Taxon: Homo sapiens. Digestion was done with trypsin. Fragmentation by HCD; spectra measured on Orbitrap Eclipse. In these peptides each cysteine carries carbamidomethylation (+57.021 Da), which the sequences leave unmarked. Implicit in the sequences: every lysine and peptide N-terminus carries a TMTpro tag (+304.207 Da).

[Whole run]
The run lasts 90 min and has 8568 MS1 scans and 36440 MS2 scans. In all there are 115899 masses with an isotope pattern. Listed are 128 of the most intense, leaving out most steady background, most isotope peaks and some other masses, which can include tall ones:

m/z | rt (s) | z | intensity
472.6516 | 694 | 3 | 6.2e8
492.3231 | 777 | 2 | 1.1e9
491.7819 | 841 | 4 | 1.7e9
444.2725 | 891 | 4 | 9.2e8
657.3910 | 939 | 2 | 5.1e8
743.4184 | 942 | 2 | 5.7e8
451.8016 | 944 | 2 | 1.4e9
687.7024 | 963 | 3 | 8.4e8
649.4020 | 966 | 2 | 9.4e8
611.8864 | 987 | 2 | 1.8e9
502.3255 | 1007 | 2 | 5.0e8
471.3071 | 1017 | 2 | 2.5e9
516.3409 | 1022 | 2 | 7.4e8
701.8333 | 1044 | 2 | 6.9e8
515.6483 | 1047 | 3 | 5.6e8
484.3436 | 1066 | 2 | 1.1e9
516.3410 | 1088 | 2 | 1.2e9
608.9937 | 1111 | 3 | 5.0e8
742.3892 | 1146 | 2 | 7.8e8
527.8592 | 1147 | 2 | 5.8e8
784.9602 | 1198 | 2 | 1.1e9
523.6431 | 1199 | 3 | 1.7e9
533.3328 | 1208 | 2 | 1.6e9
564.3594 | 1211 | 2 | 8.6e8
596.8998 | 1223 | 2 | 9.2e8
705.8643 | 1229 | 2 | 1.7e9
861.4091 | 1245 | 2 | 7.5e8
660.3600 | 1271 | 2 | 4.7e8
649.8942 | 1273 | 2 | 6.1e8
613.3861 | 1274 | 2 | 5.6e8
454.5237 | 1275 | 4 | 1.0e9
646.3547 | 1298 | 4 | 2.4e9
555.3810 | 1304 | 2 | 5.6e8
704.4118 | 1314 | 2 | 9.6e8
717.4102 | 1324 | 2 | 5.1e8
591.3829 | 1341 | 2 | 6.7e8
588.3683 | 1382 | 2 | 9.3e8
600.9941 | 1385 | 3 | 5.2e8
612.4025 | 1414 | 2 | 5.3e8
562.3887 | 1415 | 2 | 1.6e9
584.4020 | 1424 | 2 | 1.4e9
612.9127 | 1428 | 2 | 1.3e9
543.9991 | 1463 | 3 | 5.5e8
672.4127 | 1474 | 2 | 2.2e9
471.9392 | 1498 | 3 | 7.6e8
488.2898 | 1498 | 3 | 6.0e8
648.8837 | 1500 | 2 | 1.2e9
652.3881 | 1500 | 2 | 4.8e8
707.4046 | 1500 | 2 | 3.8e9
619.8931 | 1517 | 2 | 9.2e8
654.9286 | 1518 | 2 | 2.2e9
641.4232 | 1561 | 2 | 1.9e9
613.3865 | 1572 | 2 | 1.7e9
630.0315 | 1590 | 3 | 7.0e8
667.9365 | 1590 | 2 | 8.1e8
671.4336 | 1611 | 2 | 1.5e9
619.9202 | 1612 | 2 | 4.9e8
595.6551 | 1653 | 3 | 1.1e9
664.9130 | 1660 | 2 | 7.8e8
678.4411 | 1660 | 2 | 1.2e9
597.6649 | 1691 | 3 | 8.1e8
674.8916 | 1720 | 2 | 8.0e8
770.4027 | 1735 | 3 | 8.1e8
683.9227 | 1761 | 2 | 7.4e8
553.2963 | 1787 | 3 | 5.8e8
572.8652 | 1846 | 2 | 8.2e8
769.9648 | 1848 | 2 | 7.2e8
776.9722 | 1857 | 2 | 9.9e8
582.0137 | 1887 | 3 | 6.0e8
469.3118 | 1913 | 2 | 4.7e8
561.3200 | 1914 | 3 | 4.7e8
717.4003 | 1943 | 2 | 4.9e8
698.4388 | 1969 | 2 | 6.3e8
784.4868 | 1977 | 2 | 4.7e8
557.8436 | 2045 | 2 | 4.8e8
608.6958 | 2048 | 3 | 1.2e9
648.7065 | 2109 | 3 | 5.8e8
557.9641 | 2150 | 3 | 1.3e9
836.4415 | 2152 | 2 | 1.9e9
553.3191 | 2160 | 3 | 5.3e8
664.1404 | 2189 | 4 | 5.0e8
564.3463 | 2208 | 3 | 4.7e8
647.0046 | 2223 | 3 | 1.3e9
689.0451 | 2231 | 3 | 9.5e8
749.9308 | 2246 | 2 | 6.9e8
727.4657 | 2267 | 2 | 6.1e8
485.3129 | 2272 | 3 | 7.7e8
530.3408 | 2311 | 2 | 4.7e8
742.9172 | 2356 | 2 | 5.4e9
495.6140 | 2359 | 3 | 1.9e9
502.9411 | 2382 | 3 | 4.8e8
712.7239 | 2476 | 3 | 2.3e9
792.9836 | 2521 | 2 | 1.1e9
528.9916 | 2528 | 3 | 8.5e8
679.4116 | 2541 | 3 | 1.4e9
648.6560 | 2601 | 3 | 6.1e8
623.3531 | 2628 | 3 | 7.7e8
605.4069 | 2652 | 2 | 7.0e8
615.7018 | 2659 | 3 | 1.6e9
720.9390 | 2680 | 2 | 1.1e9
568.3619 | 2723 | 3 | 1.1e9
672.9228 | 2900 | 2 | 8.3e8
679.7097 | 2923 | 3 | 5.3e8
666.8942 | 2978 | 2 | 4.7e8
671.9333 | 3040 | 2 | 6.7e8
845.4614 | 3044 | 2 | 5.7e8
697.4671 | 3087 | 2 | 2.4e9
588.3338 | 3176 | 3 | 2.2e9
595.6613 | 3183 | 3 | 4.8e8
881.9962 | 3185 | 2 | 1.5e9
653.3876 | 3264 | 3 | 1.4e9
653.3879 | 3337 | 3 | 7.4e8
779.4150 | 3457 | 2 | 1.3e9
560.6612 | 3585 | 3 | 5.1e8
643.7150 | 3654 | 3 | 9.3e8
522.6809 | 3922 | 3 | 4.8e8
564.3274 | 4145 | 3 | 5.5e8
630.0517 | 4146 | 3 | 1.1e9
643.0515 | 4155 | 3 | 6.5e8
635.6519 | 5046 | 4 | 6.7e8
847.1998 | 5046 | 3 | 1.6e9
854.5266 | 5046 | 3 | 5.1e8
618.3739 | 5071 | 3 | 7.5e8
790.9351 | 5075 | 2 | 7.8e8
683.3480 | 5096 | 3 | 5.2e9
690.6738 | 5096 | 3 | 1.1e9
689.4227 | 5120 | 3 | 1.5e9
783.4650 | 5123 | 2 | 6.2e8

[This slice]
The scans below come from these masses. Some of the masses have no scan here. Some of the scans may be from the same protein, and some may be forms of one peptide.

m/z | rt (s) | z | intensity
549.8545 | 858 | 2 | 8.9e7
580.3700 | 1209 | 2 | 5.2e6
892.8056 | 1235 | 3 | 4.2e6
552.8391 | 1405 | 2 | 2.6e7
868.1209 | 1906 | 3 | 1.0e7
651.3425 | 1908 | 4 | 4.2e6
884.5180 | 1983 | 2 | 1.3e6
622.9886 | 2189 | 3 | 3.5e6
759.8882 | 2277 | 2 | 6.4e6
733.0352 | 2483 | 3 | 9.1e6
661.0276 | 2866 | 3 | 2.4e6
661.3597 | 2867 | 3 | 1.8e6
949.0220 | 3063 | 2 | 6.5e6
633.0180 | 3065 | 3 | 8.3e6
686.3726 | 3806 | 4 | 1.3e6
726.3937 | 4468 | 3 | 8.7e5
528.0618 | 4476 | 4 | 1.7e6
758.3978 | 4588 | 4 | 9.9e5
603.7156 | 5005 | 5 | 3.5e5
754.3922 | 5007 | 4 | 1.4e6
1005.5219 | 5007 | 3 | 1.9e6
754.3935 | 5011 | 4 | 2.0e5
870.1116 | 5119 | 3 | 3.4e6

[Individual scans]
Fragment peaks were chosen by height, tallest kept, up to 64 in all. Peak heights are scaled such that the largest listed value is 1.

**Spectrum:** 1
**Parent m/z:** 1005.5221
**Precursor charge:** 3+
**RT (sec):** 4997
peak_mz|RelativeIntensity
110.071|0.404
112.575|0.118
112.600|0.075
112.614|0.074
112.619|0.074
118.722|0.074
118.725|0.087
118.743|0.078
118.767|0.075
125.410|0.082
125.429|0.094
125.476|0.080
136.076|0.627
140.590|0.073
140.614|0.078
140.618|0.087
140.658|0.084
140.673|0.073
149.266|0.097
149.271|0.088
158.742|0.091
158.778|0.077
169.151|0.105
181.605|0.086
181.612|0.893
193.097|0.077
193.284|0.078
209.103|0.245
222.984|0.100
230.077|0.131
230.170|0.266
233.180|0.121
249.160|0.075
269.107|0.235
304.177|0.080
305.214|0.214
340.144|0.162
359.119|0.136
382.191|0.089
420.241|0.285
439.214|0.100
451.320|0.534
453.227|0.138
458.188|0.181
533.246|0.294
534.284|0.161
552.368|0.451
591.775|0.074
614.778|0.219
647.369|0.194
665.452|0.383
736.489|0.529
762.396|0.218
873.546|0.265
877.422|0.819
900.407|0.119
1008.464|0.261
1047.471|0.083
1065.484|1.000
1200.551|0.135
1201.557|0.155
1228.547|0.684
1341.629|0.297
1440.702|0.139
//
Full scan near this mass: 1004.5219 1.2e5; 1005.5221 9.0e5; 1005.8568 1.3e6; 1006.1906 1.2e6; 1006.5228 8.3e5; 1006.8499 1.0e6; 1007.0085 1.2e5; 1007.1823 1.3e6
Peptide candidates:
1. DNLDDMGYIVENDVIMHALTK (99%)
From: Ubiquinone biosynthesis monooxygenase COQ6, mitochondrial (COQ6, Q9Y2Z9)
Assigned peaks: 1065.48 [b7]; 877.42 [b5]; 1228.55 [b8]; 136.08 [imm Y]; 451.32 [y1]; 736.49 [y4]; 552.37 [y2]; 110.07 [imm H]; 665.45 [y3]; 1341.63 [b9]; 420.24 [b1]; 873.55 [y5]; 1008.46 [b6]; 209.10 [HA internal]; 269.11 [MH internal]; 762.40 [b4]; 305.21 [tag ion]; 647.37 [b3]; 458.19 [NLDD internal]; 340.14 [MHA internal]; 534.28 [b2]; 1201.56 [a8+i]; 1440.70 [b10]; 453.23 [IMHA internal]; 359.12 [END internal]; 1200.55 [a8]; 230.08 [ND internal]; 382.19 [IMH internal]; 1047.47 [b7-18]

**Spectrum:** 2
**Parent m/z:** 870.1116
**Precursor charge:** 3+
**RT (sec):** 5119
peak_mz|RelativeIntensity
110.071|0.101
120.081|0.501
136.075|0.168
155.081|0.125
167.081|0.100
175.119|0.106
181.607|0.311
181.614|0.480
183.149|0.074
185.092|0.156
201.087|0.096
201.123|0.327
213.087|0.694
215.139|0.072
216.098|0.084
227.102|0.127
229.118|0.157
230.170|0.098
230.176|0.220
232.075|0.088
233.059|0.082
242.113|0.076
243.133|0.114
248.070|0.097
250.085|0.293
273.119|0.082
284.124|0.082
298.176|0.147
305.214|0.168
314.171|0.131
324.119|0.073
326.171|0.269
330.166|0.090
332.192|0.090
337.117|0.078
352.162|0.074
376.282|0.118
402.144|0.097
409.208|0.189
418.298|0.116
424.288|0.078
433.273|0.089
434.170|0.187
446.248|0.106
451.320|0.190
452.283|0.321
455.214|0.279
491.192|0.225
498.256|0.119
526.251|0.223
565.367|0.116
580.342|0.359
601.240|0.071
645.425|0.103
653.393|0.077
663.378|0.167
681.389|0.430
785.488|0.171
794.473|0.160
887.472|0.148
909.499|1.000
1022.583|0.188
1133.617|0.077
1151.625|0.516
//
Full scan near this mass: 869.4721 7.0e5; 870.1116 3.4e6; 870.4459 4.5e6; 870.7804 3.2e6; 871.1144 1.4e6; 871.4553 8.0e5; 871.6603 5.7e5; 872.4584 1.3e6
Peptide candidates:
1. FQTIDIEPDIEALLSQGPSCA (99%)
From: Glutathione peroxidase 1 (GPX1, P07203)
Assigned peaks: 909.50 [b5]; 1151.63 [b7]; 120.08 [imm F]; 681.39 [b3]; 580.34 [b2]; 452.28 [b1]; 250.09 [y2]; 455.21 [DIEP internal]; 326.17 [PDI internal]; 491.19 [y5]; 526.25 [PDIEA internal]; 1022.58 [b6]; 434.17 [y4]; 305.21 [tag ion]; 663.38 [b3-18]; 794.47 [b4]; 314.17 [IEA internal]; 402.14 [GPSC internal]; 330.17 [TID internal]; 232.08 [y2-18]; 273.12 [SQG internal]; 337.12 [y3]; 424.29 [a1]; 653.39 [a3]; 1133.62 [b7-18]; 242.11 [GPS internal]; 601.24 [y6-18]

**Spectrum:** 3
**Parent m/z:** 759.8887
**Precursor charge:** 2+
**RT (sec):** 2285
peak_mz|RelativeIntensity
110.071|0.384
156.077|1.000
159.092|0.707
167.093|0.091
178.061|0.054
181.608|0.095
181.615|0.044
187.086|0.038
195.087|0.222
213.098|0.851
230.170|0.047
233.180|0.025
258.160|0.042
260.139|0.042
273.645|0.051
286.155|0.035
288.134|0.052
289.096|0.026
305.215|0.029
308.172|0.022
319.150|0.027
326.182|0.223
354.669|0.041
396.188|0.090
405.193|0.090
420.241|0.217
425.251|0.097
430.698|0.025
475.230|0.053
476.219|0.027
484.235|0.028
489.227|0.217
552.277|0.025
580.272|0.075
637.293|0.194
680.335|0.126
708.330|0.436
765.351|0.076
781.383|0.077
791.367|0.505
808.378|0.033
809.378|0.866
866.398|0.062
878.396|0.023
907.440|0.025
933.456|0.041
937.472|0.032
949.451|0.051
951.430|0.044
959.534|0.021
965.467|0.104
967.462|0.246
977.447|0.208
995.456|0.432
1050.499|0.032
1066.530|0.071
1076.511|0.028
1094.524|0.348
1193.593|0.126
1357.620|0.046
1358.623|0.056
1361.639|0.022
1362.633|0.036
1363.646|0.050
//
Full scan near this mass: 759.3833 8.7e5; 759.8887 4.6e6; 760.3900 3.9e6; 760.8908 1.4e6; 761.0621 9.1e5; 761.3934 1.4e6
Peptide candidates:
1. DCGATWVVLGH (99%)
From: Triosephosphate isomerase (TPI1, P60174)
Assigned peaks: 156.08 [y1]; 809.38 [b5]; 213.10 [y2]; 159.09 [imm W]; 791.37 [b5-18]; 708.33 [b4]; 995.46 [b6]; 110.07 [imm H]; 1094.52 [b7]; 967.46 [a6]; 326.18 [y3]; 195.09 [y2-18]; 420.24 [b1]; 977.45 [b6-18]; 637.29 [b3]; 680.34 [a4]; 1193.59 [b8]; 425.25 [y4]; 781.38 [a5]; 580.27 [b2]; 1066.53 [a7]; 288.13 [TW internal]; 258.16 [WV-28 internal]; 260.14 [TW-28 internal]; 286.16 [WV internal]; 305.22 [tag ion]; 1076.51 [b7-18]; 289.10 [CGA internal]; 552.28 [a2]; 308.17 [y3-18]

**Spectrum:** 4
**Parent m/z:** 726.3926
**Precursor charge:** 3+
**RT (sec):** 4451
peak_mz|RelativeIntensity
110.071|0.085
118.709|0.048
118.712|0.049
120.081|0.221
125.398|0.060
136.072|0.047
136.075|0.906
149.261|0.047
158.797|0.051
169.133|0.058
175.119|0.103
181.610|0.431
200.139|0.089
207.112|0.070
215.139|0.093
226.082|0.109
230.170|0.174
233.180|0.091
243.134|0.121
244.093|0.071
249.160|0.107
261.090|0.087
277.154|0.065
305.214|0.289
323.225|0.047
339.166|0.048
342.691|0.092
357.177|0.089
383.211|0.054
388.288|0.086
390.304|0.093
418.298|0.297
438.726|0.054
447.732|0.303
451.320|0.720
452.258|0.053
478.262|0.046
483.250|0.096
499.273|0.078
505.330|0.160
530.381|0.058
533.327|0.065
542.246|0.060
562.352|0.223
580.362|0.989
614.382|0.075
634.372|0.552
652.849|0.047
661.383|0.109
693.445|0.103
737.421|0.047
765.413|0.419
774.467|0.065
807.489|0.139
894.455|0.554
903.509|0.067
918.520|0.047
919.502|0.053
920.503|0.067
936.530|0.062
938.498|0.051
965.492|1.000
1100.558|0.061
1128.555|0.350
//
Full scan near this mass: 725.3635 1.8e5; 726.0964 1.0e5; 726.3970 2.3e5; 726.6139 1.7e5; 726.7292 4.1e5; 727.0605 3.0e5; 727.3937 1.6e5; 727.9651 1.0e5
Peptide candidates:
1. LSEMEAYLENIEK (99%)
From: U3 small nucleolar ribonucleoprotein protein MPP10 (MPHOSPH10, O00566)
Assigned peaks: 965.49 [b6]; 580.36 [y2]; 136.08 [imm Y]; 451.32 [y1]; 894.46 [b5]; 634.37 [b3]; 765.41 [b4]; 1128.56 [b7]; 418.30 [b1]; 305.21 [tag ion]; 562.35 [y2-18]; 505.33 [b2]; 807.49 [y4]; 243.13 [LE internal]; 226.08 [EN-18 internal]; 249.16 [YL-28 internal]; 693.45 [y3]; 215.14 [LE-28 internal]; 390.30 [a1]; 357.18 [LEN internal]; 261.09 [EM internal]; 244.09 [EN internal]; 277.15 [YL internal]; 936.53 [y5]; 1100.56 [a7]; 919.50 [y5-17]; 339.17 [LEN-18 internal]; 737.42 [a4]; 918.52 [y5-18]

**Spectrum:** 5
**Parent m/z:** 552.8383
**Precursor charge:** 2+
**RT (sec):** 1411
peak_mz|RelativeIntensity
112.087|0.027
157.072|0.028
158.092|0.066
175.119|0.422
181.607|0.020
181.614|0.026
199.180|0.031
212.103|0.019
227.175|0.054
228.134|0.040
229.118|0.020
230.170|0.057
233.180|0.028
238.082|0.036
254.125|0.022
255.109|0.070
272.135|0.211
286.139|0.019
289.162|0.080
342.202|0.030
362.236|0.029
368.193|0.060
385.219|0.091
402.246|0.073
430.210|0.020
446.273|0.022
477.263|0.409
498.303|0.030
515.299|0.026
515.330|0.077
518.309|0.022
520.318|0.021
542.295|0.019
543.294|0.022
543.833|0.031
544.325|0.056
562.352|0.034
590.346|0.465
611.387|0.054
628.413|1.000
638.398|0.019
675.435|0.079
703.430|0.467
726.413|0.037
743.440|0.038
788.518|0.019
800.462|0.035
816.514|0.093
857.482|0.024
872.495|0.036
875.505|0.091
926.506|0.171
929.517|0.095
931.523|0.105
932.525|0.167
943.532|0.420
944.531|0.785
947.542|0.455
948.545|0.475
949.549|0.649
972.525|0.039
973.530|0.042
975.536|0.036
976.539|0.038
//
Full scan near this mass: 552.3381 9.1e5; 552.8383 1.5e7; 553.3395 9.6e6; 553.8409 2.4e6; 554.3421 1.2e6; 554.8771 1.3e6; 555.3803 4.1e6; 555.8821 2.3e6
Peptide candidates:
1. GDLLLNR (99%)
From: 26S proteasome non-ATPase regulatory subunit 6 (PSMD6, Q15008)
Assigned peaks: 628.41 [y5]; 703.43 [b4]; 590.35 [b3]; 175.12 [y1]; 477.26 [b2]; 272.14 [y2-17]; 816.51 [b5]; 385.22 [y3-17]; 289.16 [y2]; 675.44 [a4]; 515.33 [y4]; 402.25 [y3]; 158.09 [y1-17]; 544.33 [p-17(2+)]; 611.39 [y5-17]; 227.18 [LL internal]; 228.13 [LN internal]; 743.44 [y6]; 726.41 [y6-17]; 562.35 [a3]; 543.83 [p-18(2+)]; 199.18 [LL-28 internal]; 342.20 [DLL internal]; 498.30 [y4-17]; 362.24 [b1]; 112.09 [imm R-17]; 229.12 [DL internal]; 788.52 [a5]

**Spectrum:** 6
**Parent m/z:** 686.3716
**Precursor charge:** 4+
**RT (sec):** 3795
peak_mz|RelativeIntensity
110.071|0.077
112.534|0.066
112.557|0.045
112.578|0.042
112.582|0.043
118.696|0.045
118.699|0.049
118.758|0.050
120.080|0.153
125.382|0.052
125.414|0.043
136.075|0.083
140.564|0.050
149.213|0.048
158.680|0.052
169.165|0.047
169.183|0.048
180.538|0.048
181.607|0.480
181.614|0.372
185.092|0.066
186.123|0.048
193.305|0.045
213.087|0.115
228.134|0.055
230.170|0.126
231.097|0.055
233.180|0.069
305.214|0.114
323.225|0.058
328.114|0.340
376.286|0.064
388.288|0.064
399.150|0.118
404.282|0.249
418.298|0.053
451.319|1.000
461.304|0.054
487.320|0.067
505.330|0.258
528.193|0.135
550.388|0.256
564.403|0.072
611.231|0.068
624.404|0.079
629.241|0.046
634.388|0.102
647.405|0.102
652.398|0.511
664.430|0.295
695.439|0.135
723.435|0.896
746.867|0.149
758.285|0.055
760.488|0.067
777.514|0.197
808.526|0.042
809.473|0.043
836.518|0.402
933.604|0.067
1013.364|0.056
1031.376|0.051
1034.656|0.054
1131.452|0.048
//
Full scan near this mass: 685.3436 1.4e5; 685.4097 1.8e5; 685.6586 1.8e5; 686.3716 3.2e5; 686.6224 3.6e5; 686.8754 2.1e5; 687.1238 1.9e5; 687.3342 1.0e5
Peptide candidates:
1. VTFALPDDAETEDTGVLNVK (99%)
From: U3 small nucleolar ribonucleoprotein protein MPP10 (MPHOSPH10, O00566)
Assigned peaks: 451.32 [y1]; 723.44 [b4]; 652.40 [b3]; 836.52 [b5]; 328.11 [PDD internal]; 664.43 [y3]; 505.33 [b2]; 550.39 [y2]; 404.28 [b1]; 777.51 [y4]; 120.08 [imm F]; 695.44 [a4]; 528.19 [PDDAE internal]; 399.15 [PDDA internal]; 213.09 [PD internal]; 305.21 [tag ion]; 647.41 [y3-17]; 634.39 [b3-18]; 624.40 [a3]; 933.60 [y6]; 487.32 [b2-18]; 760.49 [y4-17]; 185.09 [PD-28 internal]; 376.29 [a1]; 231.10 [ET internal]; 228.13 [LN internal]; 1034.66 [y7]; 629.24 [PDDAET internal]; 808.53 [a5]

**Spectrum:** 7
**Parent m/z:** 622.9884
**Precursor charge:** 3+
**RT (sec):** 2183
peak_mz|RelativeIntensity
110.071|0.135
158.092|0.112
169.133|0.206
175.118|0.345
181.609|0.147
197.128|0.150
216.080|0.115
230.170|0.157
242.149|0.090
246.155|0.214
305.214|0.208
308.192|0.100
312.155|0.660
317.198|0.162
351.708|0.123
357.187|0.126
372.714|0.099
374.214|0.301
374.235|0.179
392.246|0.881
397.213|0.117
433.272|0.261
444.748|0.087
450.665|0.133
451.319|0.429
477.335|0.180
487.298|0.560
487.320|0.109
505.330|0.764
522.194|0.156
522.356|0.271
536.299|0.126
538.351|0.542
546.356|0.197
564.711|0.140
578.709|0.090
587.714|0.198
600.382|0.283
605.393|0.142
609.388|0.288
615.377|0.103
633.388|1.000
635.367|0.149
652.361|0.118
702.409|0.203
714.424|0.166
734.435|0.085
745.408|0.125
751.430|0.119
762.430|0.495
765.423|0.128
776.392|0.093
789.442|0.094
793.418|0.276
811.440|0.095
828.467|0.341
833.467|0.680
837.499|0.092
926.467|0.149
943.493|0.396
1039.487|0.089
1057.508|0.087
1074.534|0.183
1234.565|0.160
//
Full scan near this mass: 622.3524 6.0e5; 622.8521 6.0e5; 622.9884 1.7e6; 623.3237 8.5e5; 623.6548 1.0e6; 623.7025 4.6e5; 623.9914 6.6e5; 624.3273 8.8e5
Peptide candidates:
1. SLQCMDNNLLQAR (99%)
From: Zinc finger protein 106 (ZNF106, Q9H2Y7)
Assigned peaks: 633.39 [b3]; 392.25 [b1]; 505.33 [b2]; 487.30 [y4]; 943.49 [y8]; 175.12 [y1]; 828.47 [y7]; 374.21 [y3]; 600.38 [y5]; 793.42 [b4]; 246.16 [y2]; 305.21 [tag ion]; 1074.53 [y9]; 477.34 [a2]; 714.42 [y6]; 1234.57 [y10]; 926.47 [y8-17]; 605.39 [a3]; 765.42 [a4]; 357.19 [y3-17]; 158.09 [y1-17]; 487.32 [b2-18]; 615.38 [b3-18]; 811.44 [y7-17]; 776.39 [b4-17]; 242.15 [LQ internal]; 1039.49 [b6]; 1057.51 [y9-17]

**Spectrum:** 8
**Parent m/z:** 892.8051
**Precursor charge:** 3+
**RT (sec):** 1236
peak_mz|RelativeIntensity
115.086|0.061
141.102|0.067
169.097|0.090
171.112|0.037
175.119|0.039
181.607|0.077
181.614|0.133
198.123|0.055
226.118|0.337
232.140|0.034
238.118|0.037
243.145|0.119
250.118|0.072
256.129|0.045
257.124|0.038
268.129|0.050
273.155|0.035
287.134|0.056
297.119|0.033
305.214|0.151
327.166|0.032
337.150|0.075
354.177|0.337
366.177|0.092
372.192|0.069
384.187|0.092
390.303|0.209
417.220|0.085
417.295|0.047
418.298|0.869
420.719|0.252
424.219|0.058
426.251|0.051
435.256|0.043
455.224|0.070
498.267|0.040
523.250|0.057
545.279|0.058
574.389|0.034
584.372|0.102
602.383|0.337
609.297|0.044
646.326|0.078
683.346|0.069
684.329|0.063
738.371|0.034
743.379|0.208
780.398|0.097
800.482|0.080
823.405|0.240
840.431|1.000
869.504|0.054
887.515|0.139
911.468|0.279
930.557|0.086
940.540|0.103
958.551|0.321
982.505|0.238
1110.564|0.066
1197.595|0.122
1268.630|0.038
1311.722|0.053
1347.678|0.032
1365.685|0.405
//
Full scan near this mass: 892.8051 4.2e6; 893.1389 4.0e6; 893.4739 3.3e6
Peptide candidates:
1. LPSPTSAPQQPASQAAPPTQGQGR (99%)
From: Synapsin-1 (SYN1, P17600)
Assigned peaks: 840.43 [y8]; 418.30 [b1]; 1365.69 [y14]; 602.38 [b3]; 226.12 [PQ internal]; 354.18 [PQQ internal]; 958.55 [b7]; 911.47 [y9]; 420.72 [y8(2+)]; 823.41 [y8-17]; 982.51 [y10]; 390.30 [a1]; 743.38 [y7]; 305.21 [tag ion]; 887.52 [b6]; 1197.60 [y12]; 940.54 [b7-18]; 584.37 [b3-18]; 384.19 [SAPQ internal]; 169.10 [AP internal]; 930.56 [a7]; 417.22 [y4]; 800.48 [b5]; 646.33 [y6]; 455.22 [PASQA internal]; 372.19 [y7(2+)]; 683.35 [y14(2+)]; 141.10 [AP-28 internal]; 1110.56 [y11]; 545.28 [y5]; 424.22 [PPTQ internal]; 287.13 [ASQ internal]; 198.12 [PQ-28 internal]; 869.50 [b6-18]; 1311.72 [b10]; 256.13 [SAP internal]; 609.30 [PQQPAS internal]; 175.12 [y1]; 257.12 [QQ internal]; 1268.63 [y13]; 238.12 [SAP-18 internal]; 738.37 [y15-18(2+)]; 232.14 [y2]; 574.39 [a3]; 1347.68 [y14-18]; 327.17 [PTQ internal]

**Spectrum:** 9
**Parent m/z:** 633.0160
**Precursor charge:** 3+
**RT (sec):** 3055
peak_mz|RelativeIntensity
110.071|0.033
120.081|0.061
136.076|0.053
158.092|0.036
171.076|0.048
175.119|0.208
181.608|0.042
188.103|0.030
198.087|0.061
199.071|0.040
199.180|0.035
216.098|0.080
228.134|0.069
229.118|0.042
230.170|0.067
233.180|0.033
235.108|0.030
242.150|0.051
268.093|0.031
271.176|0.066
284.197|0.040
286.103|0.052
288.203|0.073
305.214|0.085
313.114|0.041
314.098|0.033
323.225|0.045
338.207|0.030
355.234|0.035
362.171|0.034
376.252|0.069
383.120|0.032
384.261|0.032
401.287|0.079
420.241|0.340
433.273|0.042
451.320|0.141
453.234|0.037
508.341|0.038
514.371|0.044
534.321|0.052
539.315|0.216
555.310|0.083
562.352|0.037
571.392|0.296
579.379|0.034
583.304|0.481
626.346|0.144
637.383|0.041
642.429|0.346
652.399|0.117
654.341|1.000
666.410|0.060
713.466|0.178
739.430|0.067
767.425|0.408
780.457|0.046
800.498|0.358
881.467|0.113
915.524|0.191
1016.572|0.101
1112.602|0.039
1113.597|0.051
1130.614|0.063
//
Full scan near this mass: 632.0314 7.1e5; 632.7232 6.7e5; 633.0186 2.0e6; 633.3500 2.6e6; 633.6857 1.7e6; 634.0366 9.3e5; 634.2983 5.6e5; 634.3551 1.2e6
Peptide candidates:
1. DYALNTDSAAGLLIR (99%)
From: Ral GTPase-activating protein subunit beta (RALGAPB, Q86X10)
Assigned peaks: 654.34 [b3]; 583.30 [b2]; 767.43 [b4]; 800.50 [y8]; 642.43 [y6]; 420.24 [b1]; 571.39 [y5]; 175.12 [y1]; 915.52 [y9]; 713.47 [y7]; 626.35 [a3]; 881.47 [b5]; 1016.57 [y10]; 305.21 [tag ion]; 555.31 [a2]; 216.10 [NT internal]; 401.29 [y3]; 288.20 [y2]; 228.13 [LN internal]; 739.43 [a4]; 271.18 [y2-17]; 1130.61 [y11]; 198.09 [NT-18 internal]; 136.08 [imm Y]; 242.15 [AGL internal]; 1113.60 [y11-17]; 514.37 [y4]; 284.20 [GLL internal]; 1112.60 [y11-18]; 158.09 [y1-17]; 355.23 [AGLL internal]; 384.26 [y3-17]; 188.10 [NT-28 internal]; 235.11 [YA internal]

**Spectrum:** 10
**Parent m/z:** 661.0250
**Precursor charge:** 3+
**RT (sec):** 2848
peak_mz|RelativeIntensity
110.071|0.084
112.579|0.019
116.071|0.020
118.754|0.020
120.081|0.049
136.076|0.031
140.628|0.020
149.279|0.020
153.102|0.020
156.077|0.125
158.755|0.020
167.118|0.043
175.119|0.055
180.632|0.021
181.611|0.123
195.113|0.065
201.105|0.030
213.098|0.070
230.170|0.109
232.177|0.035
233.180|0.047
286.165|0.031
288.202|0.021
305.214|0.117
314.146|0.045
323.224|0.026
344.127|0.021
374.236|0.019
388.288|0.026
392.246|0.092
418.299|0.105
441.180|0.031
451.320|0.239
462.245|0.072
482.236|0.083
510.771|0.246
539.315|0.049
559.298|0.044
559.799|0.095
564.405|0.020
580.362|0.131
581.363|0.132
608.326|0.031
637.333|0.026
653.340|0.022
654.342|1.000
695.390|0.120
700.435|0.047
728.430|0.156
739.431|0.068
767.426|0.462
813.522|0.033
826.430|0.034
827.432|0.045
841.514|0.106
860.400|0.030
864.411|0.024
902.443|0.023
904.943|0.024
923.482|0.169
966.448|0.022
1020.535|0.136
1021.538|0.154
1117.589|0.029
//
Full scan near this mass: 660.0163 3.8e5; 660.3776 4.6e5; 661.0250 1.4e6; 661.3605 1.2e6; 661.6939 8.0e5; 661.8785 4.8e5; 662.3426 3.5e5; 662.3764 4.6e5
Peptide candidates:
1. SFDIPPPPMDEK (99%)
From: Phosphoglycerate mutase 2 (PGAM2, P15259)
Assigned peaks: 654.34 [b3]; 767.43 [b4]; 510.77 [y6(2+)]; 451.32 [y1]; 923.48 [y5]; 1021.54 [y6+i]; 1020.54 [y6]; 580.36 [y2]; 695.39 [y3]; 305.21 [tag ion]; 392.25 [b1]; 462.25 [y5(2+)]; 739.43 [a4]; 195.11 [PP internal]; 120.08 [imm F]; 539.32 [b2]; 559.30 [y7(2+)]; 167.12 [PP-28 internal]; 826.43 [y4]; 441.18 [PPMD internal]; 1117.59 [y7]; 344.13 [PMD internal]

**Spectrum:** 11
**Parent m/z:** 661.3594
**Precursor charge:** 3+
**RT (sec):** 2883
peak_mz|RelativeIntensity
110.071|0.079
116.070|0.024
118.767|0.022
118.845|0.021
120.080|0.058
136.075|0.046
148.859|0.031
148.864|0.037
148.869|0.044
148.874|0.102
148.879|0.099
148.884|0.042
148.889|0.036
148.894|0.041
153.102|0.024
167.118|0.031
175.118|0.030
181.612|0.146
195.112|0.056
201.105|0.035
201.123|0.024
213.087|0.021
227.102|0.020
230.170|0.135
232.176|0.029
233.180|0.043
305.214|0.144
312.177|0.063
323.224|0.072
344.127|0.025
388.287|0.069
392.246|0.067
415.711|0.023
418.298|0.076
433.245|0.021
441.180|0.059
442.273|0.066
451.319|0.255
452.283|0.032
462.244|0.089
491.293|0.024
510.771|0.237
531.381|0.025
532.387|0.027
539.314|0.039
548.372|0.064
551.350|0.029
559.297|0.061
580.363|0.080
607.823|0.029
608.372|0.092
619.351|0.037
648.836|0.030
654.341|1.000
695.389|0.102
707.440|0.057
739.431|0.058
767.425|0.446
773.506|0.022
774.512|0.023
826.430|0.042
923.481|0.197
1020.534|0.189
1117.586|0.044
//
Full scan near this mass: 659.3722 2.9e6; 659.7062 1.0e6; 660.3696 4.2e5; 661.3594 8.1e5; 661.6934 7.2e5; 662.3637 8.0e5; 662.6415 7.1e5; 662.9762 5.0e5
Peptide candidates:
1. SFDIPPPPMDEK picked at isotope +1 (99%)
From: Phosphoglycerate mutase 2 (PGAM2, P15259)
Assigned peaks: 654.34 [b3]; 767.43 [b4]; 451.32 [y1]; 510.77 [y6(2+)]; 923.48 [y5]; 1020.53 [y6]; 305.21 [tag ion]; 695.39 [y3]; 462.24 [y5(2+)]; 580.36 [y2]; 392.25 [b1]; 559.30 [y7(2+)]; 441.18 [PPMD internal]; 120.08 [imm F]; 739.43 [a4]; 195.11 [PP internal]; 1117.59 [y7]; 826.43 [y4]; 539.31 [b2]; 167.12 [PP-28 internal]; 607.82 [y8(2+)]; 344.13 [PMD internal]

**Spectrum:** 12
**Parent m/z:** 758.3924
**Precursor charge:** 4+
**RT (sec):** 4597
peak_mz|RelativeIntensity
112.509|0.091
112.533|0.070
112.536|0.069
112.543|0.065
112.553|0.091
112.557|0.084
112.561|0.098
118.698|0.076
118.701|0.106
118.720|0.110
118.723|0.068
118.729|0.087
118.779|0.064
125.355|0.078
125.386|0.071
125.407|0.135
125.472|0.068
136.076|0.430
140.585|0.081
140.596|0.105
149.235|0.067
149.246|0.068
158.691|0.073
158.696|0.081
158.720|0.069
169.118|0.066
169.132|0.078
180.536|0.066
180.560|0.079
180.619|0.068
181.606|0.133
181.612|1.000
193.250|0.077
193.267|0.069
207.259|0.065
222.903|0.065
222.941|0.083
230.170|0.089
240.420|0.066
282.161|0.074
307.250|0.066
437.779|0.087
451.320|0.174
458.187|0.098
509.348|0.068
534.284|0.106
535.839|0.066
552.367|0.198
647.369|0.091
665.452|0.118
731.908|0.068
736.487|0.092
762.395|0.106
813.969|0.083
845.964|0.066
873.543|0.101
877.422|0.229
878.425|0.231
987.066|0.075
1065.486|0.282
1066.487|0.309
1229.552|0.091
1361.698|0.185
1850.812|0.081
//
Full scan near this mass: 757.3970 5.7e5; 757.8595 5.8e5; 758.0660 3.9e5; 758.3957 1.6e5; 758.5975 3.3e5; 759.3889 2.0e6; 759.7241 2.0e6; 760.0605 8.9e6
Compared with scan 1, the neutral mass is about 16.00 Da heavier. Recurring here: scan 1's b4, b5, b7, y1, y2, y3, y4 and y5.
Peptide candidates:
1. DNLDDMGYIVENDVIM(ox)HALTK (95%)
From: Ubiquinone biosynthesis monooxygenase COQ6, mitochondrial (COQ6, Q9Y2Z9)
Assigned peaks: 136.08 [imm Y]; 1066.49 [b7+i]; 1065.49 [b7]; 878.43 [b5+i]; 877.42 [b5]; 552.37 [y2]; 451.32 [y1]; 665.45 [y3]; 534.28 [b2]; 762.40 [b4]; 873.54 [y5]; 458.19 [NLDD internal]; 736.49 [y4]; 647.37 [b3]

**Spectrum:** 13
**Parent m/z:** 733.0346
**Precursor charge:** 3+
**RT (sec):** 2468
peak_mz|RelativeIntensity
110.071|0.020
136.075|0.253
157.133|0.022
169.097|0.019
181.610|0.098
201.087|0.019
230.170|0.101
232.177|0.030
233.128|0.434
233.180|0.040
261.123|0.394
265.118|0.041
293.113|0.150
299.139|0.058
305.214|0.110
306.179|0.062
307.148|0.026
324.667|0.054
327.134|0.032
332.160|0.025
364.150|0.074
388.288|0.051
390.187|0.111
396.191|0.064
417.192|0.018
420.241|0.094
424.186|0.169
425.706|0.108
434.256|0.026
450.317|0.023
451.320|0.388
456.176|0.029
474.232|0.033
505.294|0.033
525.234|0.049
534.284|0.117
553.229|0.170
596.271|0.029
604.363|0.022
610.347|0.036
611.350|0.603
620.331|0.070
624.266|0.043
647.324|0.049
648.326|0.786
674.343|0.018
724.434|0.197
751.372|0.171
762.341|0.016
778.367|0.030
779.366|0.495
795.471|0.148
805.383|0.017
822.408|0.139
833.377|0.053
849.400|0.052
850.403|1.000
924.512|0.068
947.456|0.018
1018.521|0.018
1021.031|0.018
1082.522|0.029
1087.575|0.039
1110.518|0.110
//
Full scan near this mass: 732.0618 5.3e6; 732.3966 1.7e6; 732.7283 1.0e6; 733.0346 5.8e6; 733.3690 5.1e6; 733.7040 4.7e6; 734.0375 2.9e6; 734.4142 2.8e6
Peptide candidates:
1. DNNMAPYYEALCK (99%)
From: 26S proteasome non-ATPase regulatory subunit 6 (PSMD6, Q15008)
Assigned peaks: 850.40 [b5]; 648.33 [b3]; 611.35 [y2]; 779.37 [b4]; 233.13 [PY-28 internal]; 261.12 [PY internal]; 451.32 [y1]; 136.08 [imm Y]; 724.43 [y3]; 751.37 [a4]; 553.23 [PYYE internal]; 424.19 [PYY internal]; 293.11 [YE internal]; 795.47 [y4]; 822.41 [a5]; 534.28 [b2]; 305.21 [tag ion]; 1110.52 [b7]; 420.24 [b1]; 364.15 [YEA internal]; 620.33 [a3]; 924.51 [y5]; 306.18 [y2(2+)]; 299.14 [YY-28 internal]; 833.38 [b5-17]; 624.27 [PYYEA internal]; 265.12 [YE-28 internal]; 1087.58 [y6]; 327.13 [YY internal]; 1082.52 [a7]; 456.18 [YYE internal]; 332.16 [APY internal]; 169.10 [AP internal]; 201.09 [EA internal]; 674.34 [y8(2+)]; 947.46 [b6]; 762.34 [b4-17]

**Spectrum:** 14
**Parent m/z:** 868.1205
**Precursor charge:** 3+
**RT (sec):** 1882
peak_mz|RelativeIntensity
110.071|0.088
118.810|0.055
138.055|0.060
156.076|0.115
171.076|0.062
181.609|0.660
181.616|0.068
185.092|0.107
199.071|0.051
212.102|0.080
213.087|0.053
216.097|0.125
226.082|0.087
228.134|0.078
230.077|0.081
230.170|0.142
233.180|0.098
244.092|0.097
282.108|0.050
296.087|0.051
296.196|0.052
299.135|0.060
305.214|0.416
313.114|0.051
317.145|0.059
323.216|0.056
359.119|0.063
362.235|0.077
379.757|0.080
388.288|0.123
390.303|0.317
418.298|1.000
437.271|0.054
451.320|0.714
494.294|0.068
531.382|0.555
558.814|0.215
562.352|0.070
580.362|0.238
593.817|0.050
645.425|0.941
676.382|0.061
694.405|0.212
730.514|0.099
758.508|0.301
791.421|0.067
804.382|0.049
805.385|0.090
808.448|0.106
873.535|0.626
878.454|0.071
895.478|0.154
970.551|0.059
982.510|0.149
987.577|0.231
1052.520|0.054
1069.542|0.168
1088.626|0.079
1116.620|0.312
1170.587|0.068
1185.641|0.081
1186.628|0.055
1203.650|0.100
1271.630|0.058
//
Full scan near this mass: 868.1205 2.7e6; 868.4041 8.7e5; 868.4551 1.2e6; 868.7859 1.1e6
Peptide candidates:
1. IINLDNESQTTSSSNNEK (99%)
From: WD repeat-containing protein 48 (WDR48, Q8TAF3)
Assigned peaks: 418.30 [b1]; 645.43 [b3]; 451.32 [y1]; 873.54 [b5]; 531.38 [b2]; 305.21 [tag ion]; 390.30 [a1]; 1116.62 [b7]; 758.51 [b4]; 580.36 [y2]; 987.58 [b6]; 694.41 [y3]; 1069.54 [y7]; 895.48 [y5]; 982.51 [y6]; 216.10 [SQ internal]; 808.45 [y4]; 1203.65 [b8]; 730.51 [a4]; 244.09 [NE internal]; 226.08 [NE-18 internal]; 1185.64 [b8-18]; 230.08 [DN internal]; 1088.63 [a7]; 228.13 [IN internal]; 878.45 [y5-17]; 562.35 [y2-18]; 1170.59 [y8]; 791.42 [y4-17]; 359.12 [DNE internal]; 299.14 [SQT-18 internal]; 317.15 [SQT internal]; 970.55 [b6-17]; 1271.63 [y9]; 1186.63 [b8-17]; 1052.52 [y7-17]

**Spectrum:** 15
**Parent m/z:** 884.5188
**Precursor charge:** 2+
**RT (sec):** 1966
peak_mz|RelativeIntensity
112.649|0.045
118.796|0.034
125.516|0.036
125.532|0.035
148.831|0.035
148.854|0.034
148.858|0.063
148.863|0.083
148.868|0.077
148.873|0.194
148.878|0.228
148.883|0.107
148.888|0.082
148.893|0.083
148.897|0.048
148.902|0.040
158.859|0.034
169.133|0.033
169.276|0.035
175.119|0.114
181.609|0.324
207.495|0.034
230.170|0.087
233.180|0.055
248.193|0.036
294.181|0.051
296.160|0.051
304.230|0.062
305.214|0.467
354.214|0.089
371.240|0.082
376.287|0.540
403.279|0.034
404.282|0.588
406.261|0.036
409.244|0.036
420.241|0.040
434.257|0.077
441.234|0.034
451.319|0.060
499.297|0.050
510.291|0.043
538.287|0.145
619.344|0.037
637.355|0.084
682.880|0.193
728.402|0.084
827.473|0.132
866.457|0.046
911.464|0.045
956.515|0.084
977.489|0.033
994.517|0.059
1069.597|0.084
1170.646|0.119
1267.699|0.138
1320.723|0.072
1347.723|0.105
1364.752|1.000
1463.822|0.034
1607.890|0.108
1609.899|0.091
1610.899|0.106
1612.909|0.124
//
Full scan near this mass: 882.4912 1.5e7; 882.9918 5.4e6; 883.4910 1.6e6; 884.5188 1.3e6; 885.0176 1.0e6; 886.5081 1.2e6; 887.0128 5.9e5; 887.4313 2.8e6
Peptide candidates:
1. VPPTLEVTQQPVR (99%)
From: Tyrosine-protein phosphatase non-receptor type substrate 1 (SIRPA, P78324) (or a close relative)
Assigned peaks: 1364.75 [y12]; 404.28 [b1]; 376.29 [a1]; 305.21 [tag ion]; 682.88 [y12(2+)]; 538.29 [PPTLE internal]; 1267.70 [y11]; 827.47 [y7]; 1170.65 [y10]; 175.12 [y1]; 1347.72 [y12-17]; 354.21 [y3-17]; 956.52 [y8]; 1069.60 [y9]; 728.40 [y6]; 637.36 [PPTLEV internal]; 371.24 [y3]; 296.16 [PPT internal]; 499.30 [y4]; 409.24 [PPTL internal]; 441.23 [PTLE internal]

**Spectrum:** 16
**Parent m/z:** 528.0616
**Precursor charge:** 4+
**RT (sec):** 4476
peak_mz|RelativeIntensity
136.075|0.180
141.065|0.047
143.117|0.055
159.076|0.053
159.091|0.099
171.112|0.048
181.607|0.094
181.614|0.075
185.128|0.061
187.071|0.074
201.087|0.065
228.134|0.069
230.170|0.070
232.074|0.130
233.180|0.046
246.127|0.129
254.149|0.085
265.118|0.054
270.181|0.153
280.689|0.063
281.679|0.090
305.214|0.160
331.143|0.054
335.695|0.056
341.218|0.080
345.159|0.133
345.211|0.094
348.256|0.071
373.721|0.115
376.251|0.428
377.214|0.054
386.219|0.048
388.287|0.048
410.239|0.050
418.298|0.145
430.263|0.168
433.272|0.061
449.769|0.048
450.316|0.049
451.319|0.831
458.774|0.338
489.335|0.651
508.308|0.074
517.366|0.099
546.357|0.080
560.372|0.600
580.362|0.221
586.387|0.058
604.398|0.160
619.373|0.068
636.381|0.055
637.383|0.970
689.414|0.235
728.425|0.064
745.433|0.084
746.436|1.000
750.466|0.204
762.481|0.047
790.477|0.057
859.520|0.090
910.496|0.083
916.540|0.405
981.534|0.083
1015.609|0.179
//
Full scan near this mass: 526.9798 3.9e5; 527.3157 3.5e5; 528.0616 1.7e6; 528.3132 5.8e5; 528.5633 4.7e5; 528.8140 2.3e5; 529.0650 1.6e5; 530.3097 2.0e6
Peptide candidates:
1. ALAEGLGVIACIGEK (99%)
From: Triosephosphate isomerase (TPI1, P60174)
Assigned peaks: 746.44 [b5]; 637.38 [y3]; 451.32 [y1]; 489.34 [b2]; 560.37 [b3]; 376.25 [b1]; 916.54 [b7]; 689.41 [b4]; 580.36 [y2]; 750.47 [y4]; 1015.61 [b8]; 305.21 [tag ion]; 270.18 [LGV internal]; 345.16 [IAC internal]; 232.07 [AC internal]; 281.68 [y2-18(2+)]; 859.52 [b6]; 910.50 [y5]; 981.53 [y6]; 341.22 [GVIA internal]; 187.07 [EG internal]; 348.26 [a1]; 228.13 [GLG internal]; 619.37 [y3-18]; 201.09 [AE internal]; 728.43 [b5-18]; 185.13 [LA internal]; 143.12 [GL-28 internal]; 331.14 [CIG internal]; 159.08 [EG-28 internal]; 171.11 [GL internal]

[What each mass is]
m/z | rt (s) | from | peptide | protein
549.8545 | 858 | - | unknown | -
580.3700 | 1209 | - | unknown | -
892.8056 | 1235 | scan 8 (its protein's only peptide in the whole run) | LPSPTSAPQQPASQAAPPTQGQGR | SYN1 (rests on one peptide)
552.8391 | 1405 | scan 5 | GDLLLNR | PSMD6
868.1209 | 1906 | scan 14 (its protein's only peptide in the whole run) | IINLDNESQTTSSSNNEK | WDR48 (rests on one peptide)
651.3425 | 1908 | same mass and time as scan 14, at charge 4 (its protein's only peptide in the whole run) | IINLDNESQTTSSSNNEK | WDR48 (rests on one peptide)
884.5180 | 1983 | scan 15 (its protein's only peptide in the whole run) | VPPTLEVTQQPVR | SIRPA (or a close relative) (rests on one peptide)
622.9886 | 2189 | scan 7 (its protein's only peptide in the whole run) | SLQCMDNNLLQAR | ZNF106 (rests on one peptide)
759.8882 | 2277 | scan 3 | DCGATWVVLGH | TPI1
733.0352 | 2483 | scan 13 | DNNMAPYYEALCK | PSMD6
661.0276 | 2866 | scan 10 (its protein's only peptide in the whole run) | SFDIPPPPMDEK | PGAM2 (rests on one peptide)
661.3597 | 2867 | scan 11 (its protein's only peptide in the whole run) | SFDIPPPPMDEK picked at isotope +1 | PGAM2 (rests on one peptide)
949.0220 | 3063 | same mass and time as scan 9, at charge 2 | DYALNTDSAAGLLIR | RALGAPB
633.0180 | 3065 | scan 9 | DYALNTDSAAGLLIR | RALGAPB
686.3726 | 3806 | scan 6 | VTFALPDDAETEDTGVLNVK | MPHOSPH10
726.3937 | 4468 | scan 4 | LSEMEAYLENIEK | MPHOSPH10
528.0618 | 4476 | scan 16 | ALAEGLGVIACIGEK | TPI1
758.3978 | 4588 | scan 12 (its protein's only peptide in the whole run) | DNLDDMGYIVENDVIM(ox)HALTK | COQ6 (rests on one peptide)
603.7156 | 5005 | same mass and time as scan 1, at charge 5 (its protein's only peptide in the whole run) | DNLDDMGYIVENDVIMHALTK | COQ6 (rests on one peptide)
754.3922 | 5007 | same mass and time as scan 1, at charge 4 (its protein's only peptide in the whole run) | DNLDDMGYIVENDVIMHALTK | COQ6 (rests on one peptide)
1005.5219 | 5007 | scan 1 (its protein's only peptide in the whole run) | DNLDDMGYIVENDVIMHALTK | COQ6 (rests on one peptide)
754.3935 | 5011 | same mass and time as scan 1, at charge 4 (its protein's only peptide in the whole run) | DNLDDMGYIVENDVIMHALTK | COQ6 (rests on one peptide)
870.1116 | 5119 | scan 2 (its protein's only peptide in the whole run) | FQTIDIEPDIEALLSQGPSCA | GPX1 (rests on one peptide)

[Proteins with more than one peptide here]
- Scans 3 and 16: 2 peptides of Triosephosphate isomerase (TPI1, P60174). These scans cover residues 86-96 and 117-131 of its 249 residues.
- Scans 4 and 6: 2 peptides of U3 small nucleolar ribonucleoprotein protein MPP10 (MPHOSPH10, O00566). These scans cover residues 207-219 and 331-350 of its 681 residues.
- Scans 5 and 13: 2 peptides of 26S proteasome non-ATPase regulatory subunit 6 (PSMD6, Q15008). These scans cover residues 47-59 and 373-379 of its 389 residues.